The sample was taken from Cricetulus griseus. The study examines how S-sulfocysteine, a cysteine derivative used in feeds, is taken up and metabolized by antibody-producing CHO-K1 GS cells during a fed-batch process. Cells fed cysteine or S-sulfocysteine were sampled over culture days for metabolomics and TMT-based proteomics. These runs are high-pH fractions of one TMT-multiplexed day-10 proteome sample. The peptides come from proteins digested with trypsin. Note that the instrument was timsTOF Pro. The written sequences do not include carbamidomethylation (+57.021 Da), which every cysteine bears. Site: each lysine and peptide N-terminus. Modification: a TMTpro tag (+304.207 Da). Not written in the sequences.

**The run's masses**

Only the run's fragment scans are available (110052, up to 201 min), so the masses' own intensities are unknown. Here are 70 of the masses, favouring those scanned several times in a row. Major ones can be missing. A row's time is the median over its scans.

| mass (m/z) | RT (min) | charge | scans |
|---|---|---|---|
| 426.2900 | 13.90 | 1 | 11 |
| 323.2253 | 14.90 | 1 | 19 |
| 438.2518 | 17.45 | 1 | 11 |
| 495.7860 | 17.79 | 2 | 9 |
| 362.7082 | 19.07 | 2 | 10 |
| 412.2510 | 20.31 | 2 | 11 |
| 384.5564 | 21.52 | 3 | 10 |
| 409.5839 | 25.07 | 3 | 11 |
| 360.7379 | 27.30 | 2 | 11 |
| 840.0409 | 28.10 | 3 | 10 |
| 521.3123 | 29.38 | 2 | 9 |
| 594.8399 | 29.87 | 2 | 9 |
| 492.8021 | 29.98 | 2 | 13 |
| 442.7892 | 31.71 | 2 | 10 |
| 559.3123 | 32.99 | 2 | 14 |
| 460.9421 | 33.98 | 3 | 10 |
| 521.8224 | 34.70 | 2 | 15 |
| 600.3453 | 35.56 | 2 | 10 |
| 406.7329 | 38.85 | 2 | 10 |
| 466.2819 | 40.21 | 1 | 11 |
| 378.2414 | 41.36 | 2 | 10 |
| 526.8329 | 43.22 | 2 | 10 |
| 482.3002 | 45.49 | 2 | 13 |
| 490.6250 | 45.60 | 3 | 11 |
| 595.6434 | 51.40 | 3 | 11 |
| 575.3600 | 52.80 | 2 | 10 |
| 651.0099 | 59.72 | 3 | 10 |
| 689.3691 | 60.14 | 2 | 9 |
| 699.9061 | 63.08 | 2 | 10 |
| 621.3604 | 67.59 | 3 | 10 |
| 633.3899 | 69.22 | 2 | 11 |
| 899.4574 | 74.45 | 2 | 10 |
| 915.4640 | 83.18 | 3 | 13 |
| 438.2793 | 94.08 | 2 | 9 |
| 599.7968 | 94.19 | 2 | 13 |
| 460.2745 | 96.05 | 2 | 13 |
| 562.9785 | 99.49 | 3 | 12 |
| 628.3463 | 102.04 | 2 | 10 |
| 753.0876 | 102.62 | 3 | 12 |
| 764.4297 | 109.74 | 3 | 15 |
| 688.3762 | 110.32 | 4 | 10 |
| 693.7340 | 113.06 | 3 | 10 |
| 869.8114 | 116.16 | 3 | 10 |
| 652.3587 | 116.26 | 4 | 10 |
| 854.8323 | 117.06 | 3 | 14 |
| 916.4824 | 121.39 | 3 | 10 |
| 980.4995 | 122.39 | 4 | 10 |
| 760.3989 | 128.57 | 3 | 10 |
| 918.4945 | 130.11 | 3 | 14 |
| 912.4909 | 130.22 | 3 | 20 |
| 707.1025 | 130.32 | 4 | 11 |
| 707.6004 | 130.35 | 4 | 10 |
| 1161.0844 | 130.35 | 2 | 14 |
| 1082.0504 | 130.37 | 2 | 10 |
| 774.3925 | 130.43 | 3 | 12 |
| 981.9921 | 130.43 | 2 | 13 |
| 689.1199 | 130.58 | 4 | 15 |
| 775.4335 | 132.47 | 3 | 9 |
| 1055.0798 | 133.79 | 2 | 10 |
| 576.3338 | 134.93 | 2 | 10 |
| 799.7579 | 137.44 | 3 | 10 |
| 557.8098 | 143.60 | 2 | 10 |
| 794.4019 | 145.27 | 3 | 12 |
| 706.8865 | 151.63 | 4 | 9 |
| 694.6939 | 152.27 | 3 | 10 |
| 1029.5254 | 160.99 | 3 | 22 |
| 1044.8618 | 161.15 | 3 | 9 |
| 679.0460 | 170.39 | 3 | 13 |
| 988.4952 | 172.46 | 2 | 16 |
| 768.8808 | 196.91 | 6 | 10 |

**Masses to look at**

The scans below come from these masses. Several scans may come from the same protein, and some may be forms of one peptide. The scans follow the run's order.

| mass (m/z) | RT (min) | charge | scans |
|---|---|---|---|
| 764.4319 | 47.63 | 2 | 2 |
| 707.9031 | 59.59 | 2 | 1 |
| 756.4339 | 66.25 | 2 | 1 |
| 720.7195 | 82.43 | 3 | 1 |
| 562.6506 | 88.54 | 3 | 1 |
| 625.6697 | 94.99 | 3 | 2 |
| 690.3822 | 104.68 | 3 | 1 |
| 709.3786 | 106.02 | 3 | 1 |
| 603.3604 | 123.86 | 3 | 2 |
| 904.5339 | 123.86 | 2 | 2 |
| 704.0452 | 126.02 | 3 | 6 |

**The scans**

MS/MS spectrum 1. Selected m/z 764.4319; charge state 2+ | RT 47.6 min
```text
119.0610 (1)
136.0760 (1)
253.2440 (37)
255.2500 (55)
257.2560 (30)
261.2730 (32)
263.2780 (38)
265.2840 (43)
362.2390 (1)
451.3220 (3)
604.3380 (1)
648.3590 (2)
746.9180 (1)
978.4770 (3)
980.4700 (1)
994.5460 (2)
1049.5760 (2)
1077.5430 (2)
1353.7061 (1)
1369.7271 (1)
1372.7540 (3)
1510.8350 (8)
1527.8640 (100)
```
Rank 1: GATNNSEVK - high, 90%
Peak assignments: b1 362.24, y1 451.32, b4 648.36, b7 978.48, y6 994.55, b8 1077.54, precursor 1527.86

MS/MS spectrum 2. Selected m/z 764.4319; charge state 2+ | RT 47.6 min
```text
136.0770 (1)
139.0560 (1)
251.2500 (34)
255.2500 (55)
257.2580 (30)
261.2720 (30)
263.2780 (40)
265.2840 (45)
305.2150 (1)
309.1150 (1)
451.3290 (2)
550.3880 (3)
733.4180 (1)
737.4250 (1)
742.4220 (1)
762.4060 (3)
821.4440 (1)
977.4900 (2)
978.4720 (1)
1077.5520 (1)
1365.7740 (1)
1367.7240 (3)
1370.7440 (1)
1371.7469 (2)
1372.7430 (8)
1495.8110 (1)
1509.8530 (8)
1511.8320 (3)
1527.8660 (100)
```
Rank 1: GATNNSEVK - high, 90%
Peak assignments: intact tag 305.22, y2 550.39, b5 762.41, b7 978.47, b8 1077.55, precursor 1527.87

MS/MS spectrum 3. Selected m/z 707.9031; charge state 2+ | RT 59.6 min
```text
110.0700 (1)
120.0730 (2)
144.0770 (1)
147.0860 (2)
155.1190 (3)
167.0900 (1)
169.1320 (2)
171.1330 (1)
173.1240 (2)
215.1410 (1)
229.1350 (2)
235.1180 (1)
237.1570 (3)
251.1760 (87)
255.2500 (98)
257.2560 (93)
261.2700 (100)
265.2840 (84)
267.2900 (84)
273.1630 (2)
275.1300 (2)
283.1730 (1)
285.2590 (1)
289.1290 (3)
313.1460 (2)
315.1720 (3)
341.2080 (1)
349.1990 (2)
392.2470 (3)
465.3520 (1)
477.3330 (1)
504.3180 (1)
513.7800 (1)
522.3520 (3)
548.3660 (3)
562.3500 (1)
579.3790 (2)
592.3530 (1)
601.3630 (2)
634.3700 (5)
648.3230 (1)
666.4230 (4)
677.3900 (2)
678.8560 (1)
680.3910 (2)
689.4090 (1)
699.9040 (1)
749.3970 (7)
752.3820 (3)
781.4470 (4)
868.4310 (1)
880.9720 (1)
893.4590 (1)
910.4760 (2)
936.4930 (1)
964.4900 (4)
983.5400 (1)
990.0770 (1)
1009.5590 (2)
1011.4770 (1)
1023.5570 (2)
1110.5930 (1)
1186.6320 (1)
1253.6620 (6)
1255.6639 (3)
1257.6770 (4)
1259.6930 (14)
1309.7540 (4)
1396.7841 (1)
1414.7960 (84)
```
Rank 1: SLEDSQK - high, 90%
Peak assignments: b1 392.25, a2 477.33, y2-NH3 562.35, y2 579.38, b3 634.37, y3 666.42, b4 749.40, y4 781.45, y5-NH3 893.46, y5 910.48, a6 936.49, b6 964.49, y6 1023.56, precursor 1414.80

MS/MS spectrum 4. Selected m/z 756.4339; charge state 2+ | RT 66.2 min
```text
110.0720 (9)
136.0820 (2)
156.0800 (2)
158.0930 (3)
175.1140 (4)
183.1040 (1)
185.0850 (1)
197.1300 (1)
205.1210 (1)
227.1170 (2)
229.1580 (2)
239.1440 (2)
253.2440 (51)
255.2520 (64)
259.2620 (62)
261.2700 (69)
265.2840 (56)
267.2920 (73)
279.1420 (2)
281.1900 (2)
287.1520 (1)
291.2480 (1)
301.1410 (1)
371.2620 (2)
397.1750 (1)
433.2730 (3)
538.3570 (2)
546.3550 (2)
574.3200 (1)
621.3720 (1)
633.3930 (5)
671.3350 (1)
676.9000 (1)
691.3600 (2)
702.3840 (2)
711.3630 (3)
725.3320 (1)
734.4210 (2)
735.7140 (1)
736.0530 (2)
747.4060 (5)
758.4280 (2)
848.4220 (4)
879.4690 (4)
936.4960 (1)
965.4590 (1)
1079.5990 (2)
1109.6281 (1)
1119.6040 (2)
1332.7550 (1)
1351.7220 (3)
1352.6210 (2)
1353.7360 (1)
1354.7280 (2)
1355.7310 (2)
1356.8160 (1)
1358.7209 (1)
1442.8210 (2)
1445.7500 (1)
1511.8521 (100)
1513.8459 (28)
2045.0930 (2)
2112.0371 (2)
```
Rank 1: unknown

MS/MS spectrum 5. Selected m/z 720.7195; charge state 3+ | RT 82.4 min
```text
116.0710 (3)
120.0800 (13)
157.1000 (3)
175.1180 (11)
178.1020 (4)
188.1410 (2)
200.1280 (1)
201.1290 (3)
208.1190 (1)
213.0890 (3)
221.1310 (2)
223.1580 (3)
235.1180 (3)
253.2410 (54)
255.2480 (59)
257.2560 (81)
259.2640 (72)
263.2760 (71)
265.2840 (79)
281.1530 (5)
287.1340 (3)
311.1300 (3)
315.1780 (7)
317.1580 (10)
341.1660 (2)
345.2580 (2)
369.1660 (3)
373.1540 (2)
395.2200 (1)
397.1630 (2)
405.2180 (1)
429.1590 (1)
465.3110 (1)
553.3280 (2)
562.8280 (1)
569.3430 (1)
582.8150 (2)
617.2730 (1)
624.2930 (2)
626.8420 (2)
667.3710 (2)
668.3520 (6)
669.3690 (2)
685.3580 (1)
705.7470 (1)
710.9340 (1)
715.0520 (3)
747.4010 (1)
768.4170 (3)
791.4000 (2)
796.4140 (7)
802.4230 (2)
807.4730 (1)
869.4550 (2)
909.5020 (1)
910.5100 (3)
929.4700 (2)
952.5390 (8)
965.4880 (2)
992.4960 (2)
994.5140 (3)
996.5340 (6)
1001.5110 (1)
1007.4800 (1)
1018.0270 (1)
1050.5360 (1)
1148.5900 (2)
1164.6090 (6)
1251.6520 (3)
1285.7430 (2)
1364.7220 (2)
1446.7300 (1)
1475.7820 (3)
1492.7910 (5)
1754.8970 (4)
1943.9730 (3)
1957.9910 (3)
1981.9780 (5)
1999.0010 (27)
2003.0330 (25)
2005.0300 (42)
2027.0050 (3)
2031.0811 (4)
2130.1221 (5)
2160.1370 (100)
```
Rank 1: TFDQLSPDESKER - high, 90%
Peak assignments: imm F 120.08, y1 175.12, y2-NH3 287.13, b2 553.33, y7 2+ 582.82, b3 668.35, precursor-NH3 3+ 715.05, a4 768.42, b4 796.41, b5 909.50, y5 952.54, b6 996.53, y6-NH3 1050.54, y7 1164.61, y8 1251.65, y9 1364.72, y10-NH3 1475.78, y10 1492.79, y12 1754.90, precursor 2160.14

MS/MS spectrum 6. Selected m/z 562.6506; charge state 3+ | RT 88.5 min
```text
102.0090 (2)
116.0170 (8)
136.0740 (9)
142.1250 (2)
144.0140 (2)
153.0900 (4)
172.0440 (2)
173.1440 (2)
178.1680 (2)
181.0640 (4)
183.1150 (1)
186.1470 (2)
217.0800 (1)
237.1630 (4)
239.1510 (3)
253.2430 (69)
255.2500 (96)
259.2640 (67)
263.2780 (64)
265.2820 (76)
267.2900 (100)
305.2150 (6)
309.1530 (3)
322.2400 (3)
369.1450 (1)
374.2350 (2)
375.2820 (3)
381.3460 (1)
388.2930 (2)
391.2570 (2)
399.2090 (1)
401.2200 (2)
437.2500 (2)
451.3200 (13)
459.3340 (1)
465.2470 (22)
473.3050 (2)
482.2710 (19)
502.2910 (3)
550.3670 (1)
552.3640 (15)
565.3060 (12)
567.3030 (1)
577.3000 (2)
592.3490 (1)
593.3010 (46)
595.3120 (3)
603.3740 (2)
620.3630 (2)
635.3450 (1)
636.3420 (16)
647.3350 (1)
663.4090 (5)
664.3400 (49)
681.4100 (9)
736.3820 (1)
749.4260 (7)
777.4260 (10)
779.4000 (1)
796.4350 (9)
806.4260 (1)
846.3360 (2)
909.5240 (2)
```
Rank 1: no reliable match

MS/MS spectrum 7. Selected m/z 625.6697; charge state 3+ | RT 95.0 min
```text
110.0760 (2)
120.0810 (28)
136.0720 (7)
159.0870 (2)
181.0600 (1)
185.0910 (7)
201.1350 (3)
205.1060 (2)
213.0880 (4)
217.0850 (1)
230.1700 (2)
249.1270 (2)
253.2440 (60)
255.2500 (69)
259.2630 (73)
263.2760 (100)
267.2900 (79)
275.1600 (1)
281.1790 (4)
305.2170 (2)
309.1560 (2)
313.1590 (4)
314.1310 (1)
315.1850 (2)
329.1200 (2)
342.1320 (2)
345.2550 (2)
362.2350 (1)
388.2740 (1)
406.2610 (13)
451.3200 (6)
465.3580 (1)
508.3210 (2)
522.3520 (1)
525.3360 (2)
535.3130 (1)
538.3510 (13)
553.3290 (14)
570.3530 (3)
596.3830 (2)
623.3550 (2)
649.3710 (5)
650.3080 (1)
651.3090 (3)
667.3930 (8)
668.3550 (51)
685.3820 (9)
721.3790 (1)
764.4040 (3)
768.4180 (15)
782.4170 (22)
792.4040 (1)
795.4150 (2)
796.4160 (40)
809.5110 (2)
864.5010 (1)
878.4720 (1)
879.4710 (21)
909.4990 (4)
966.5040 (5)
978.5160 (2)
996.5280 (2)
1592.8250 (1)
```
Relative to scan 5, this peptide measures about 285.15 Da lighter. Shared peaks include that scan's b2, b3, b4, b5 and b6. Shifted by that mass: scan 5's y5 to 667.39 (y3 here), y7 to 879.47 (y5 here), y8 to 966.50 (y6 here).
Rank 1: TFDQLSPDESK - very high, 99%
Peak assignments: imm F 120.08, b1 406.26, y1 451.32, a2 525.34, b2-H2O 535.31, y2 538.35, b2 553.33, y3 667.39, b3 668.36, y4-H2O 764.40, a4 768.42, y4 782.42, b4 796.42, y5 879.47, b5 909.50, y6 966.50, b6-H2O 978.52, b6 996.53

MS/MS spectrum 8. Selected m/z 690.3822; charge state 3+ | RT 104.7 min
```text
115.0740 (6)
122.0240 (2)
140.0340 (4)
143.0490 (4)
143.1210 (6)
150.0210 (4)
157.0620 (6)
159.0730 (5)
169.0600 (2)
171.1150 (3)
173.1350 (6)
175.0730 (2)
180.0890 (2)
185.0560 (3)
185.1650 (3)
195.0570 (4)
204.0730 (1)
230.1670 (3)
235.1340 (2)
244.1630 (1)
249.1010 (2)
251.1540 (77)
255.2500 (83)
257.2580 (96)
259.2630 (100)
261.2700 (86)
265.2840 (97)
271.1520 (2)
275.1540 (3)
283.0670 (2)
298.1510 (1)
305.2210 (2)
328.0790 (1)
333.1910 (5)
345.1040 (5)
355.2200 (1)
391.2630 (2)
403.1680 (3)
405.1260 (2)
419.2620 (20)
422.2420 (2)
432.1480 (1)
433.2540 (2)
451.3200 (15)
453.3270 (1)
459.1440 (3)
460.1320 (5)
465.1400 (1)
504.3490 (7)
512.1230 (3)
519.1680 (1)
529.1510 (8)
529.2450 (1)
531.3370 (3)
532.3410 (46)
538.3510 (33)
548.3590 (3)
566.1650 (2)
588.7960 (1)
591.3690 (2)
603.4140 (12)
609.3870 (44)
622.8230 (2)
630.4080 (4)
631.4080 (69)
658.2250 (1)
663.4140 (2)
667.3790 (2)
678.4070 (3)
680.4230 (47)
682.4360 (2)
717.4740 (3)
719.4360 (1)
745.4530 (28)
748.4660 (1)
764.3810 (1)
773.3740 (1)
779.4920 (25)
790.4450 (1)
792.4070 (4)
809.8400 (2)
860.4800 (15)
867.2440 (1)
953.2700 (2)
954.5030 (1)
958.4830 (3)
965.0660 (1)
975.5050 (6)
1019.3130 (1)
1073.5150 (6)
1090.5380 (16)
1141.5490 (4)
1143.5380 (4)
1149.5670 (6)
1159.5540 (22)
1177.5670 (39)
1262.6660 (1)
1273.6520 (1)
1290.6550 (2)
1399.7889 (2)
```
Rank 1: NLVNDDDSIVAASK - very high, 99%
Peak assignments: int(NDD) 345.10, a1 391.26, b1 419.26, y1 451.32, int(NDDD) 460.13, a2 504.35, b2 532.34, y2 538.35, a3 603.41, y3 609.39, b3 631.41, y4 680.42, b4 745.45, y5 779.49, b5 860.48, b6-NH3 958.48, b6 975.51, b7-NH3 1073.52, b7 1090.54, a8 1149.57, b8-H2O 1159.55, b8 1177.57, b9 1290.66

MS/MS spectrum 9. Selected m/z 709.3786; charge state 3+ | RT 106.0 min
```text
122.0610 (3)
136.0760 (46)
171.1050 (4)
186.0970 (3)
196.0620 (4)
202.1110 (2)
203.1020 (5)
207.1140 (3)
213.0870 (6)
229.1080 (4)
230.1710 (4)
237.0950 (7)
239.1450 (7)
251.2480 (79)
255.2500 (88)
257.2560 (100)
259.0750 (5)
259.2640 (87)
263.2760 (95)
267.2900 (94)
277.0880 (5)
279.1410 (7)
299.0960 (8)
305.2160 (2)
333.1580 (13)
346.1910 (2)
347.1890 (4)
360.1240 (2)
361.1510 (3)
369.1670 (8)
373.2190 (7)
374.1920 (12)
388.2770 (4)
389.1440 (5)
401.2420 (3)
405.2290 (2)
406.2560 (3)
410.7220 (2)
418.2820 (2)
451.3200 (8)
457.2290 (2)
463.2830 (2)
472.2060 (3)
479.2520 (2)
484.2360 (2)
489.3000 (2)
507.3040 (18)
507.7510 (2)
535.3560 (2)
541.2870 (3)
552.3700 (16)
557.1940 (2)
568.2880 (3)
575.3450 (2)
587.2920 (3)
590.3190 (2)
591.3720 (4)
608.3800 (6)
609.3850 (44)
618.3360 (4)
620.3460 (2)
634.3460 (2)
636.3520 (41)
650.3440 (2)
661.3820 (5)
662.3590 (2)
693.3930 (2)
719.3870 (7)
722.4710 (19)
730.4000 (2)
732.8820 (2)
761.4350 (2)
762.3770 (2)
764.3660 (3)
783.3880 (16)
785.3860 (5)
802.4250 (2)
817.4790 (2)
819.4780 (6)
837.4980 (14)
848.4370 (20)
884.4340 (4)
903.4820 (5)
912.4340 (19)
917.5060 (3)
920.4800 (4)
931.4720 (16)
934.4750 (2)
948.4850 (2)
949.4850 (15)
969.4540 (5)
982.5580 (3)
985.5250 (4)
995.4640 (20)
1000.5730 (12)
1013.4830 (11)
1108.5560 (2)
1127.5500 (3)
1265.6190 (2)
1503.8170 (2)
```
Rank 1: TTEM[Oxidation]ETIYDLGTK - very high, 99%
Peak assignments: imm Y 136.08, intact tag 305.22, b1 406.26, y1 451.32, b2-H2O 489.30, b2 507.30, y2 552.37, y3-H2O 591.37, y3 609.39, b3-H2O 618.34, b3 636.35, b4-CH4SO 719.39, y4 722.47, b4 783.39, y5-H2O 819.48, y5 837.50, b5-CH4SO 848.44, a5 884.43, b5 912.43, b6-CH4SO 949.49, y6-H2O 982.56, b6-H2O 995.46, y6 1000.57, b6 1013.48, b7-H2O 1108.56

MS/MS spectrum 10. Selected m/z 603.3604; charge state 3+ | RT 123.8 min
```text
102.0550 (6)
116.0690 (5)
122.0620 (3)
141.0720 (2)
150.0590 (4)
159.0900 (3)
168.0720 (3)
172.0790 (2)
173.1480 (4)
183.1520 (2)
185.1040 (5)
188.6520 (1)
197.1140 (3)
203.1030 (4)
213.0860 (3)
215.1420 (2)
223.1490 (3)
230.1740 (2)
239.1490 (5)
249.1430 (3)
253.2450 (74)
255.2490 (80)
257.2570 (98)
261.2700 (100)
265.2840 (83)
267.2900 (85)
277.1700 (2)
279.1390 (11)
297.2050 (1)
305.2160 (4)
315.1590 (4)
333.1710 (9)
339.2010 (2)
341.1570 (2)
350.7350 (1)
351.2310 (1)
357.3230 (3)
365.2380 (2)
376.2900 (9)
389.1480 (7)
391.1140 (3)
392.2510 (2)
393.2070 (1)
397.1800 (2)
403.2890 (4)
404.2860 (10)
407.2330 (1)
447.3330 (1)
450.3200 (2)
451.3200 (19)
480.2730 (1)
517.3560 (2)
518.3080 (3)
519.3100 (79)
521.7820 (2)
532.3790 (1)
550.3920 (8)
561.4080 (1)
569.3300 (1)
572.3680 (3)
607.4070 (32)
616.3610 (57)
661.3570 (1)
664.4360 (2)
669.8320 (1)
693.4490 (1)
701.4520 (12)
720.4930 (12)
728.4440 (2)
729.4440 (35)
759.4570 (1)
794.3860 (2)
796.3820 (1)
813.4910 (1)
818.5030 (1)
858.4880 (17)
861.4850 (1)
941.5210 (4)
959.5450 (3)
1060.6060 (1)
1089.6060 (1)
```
Rank 1: VDPIETELGVK - very high, 99%
Peak assignments: imm E 102.06, intact tag 305.22, a1 376.29, b1 404.29, y1 451.32, b2 519.31, y2-H2O 532.38, y2 550.39, y3 607.41, b3 616.36, a4 701.45, y4 720.49, b4 729.44, b5 858.49, b6-H2O 941.52, b6 959.55

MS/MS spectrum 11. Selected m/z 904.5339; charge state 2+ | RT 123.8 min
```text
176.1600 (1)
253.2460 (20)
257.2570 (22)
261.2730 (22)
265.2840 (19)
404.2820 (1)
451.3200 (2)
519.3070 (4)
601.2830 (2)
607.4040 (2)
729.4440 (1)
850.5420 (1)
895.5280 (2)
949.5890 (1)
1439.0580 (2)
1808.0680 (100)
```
Same neutral mass as scan 10, in a different charge state and at about the same time. Shared peaks include that scan's b1, b2, b4, y1 and y3.
Rank 1: VDPIETELGVK - high, 90%
Peak assignments: b1 404.28, y1 451.32, b2 519.31, y3 607.40, b4 729.44, precursor-H2O 2+ 895.53, precursor 1808.07

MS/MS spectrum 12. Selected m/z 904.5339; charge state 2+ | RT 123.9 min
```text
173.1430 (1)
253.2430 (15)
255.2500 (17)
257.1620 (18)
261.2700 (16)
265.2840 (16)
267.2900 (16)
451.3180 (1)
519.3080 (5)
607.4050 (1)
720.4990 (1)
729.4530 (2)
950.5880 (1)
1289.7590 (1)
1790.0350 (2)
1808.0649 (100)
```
The same precursor as scan 11 and at about the same time. Recurring here: scan 11's b2, b4, y1 and y3.
Rank 1: VDPIETELGVK - high, 90%
Peak assignments: y1 451.32, b2 519.31, y3 607.41, y4 720.50, b4 729.45, y6 950.59, y9 1289.76, precursor 1808.06

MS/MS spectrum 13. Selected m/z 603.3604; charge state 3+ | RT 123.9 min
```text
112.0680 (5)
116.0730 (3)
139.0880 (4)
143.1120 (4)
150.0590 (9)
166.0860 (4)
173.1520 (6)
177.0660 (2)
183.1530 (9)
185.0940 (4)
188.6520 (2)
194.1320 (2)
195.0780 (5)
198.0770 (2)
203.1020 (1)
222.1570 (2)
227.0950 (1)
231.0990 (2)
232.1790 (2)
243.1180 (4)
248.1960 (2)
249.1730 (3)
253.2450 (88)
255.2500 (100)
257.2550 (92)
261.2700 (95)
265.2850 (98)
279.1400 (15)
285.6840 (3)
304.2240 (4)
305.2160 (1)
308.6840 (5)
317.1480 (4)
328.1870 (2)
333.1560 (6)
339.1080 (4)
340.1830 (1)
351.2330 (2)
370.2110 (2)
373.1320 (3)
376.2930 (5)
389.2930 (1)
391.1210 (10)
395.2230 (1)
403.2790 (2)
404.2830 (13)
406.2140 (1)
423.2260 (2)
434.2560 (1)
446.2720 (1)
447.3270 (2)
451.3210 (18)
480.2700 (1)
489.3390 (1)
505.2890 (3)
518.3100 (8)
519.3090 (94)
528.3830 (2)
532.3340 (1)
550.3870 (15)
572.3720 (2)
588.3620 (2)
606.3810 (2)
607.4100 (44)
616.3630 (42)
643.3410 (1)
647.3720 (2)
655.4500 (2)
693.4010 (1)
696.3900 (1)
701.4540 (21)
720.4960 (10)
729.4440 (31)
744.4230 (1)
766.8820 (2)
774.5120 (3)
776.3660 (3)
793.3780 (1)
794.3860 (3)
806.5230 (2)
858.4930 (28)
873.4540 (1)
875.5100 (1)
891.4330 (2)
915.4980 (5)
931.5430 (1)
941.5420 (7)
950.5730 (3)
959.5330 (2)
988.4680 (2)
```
Same precursor as scan 10 and at about the same time. Recurring here: that scan's b3, b4, b5, b6, y1, y2, y3 and y4.
Rank 1: VDPIETELGVK - very high, 99%
Peak assignments: intact tag 305.22, a1 376.29, b1 404.28, y1 451.32, b2 519.31, y2 550.39, a3 588.36, y3 607.41, b3 616.36, a4 701.45, y4 720.50, b4 729.44, b5 858.49, a6 931.54, b6-H2O 941.54, y6 950.57, b6 959.53

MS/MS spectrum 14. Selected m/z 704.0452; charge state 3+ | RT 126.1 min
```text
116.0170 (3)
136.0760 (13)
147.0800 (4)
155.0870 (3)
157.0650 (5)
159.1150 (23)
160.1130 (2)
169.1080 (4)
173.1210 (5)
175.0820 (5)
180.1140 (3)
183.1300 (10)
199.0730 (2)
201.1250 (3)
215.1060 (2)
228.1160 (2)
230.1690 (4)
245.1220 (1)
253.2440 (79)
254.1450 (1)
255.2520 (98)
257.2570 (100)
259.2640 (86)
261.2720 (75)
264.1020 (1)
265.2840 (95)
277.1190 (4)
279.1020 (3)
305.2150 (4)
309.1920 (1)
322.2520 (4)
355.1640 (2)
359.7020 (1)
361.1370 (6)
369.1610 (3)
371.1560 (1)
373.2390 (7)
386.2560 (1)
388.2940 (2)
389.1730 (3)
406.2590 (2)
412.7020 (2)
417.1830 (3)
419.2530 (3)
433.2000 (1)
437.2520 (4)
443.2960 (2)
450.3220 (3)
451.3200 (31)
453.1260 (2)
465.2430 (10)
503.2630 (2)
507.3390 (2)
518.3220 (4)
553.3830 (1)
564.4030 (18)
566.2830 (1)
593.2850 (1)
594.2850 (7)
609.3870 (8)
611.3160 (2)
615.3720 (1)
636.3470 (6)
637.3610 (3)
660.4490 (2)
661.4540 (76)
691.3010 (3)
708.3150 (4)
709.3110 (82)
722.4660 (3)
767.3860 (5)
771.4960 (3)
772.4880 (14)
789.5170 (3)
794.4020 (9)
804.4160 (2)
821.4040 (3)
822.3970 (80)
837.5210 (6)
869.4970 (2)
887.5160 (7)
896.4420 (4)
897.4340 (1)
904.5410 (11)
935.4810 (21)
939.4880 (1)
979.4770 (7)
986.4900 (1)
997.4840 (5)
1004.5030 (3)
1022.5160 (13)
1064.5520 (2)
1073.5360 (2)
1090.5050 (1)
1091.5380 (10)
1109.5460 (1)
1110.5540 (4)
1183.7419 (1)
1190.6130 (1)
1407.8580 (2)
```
Compared with scan 9, this peptide measures about 16.00 Da lighter. The peaks in common include scan 9's b1, b3, y1, y3 and y4. Shifted by that mass: that scan's b4 to 767.39, b5 to 896.44, b6 to 997.48.
Rank 1: TTEMETIYDLGTK - high, 90%
Peak assignments: imm Y 136.08, intact tag 305.22, b1 406.26, y5 2+ 419.25, y1 451.32, y3 609.39, b3 636.35, y4 722.47, b4 767.39, b5 896.44, b6-H2O 979.48, b6 997.48, b7 1110.55

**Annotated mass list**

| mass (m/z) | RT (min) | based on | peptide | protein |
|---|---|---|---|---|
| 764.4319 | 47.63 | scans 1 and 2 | GATNNSEVK | Ube3a |
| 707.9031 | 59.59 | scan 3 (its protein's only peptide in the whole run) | SLEDSQK | Cep152 (rests on one peptide) |
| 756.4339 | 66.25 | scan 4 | no label | - |
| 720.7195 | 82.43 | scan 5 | TFDQLSPDESKER | Rcn1 |
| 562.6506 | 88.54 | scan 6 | no label | - |
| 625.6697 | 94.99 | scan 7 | TFDQLSPDESK | Rcn1 |
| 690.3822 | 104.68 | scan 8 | NLVNDDDSIVAASK | Ube3a |
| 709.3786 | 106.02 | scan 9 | TTEM[Oxidation]ETIYDLGTK | RuvB-like helicase (G3HZY1) |
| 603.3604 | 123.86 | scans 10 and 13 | VDPIETELGVK | Ube3a |
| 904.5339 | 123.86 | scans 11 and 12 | VDPIETELGVK | Ube3a |
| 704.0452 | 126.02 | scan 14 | TTEMETIYDLGTK | RuvB-like helicase (G3HZY1) |

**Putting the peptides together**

- Scans 1, 2, 8, 10, 11, 12 and 13: 3 peptides of Ubiquitin-protein ligase E3A (Ube3a, A0A9J7FMM9). These scans cover residues 117-125, 397-410 and 462-472 of its 912 residues.
- Scans 5 and 7: 2 peptides of Reticulocalbin-1 (Rcn1, A0A9J7JZG4). These scans cover residues 65-77 of its 325 residues.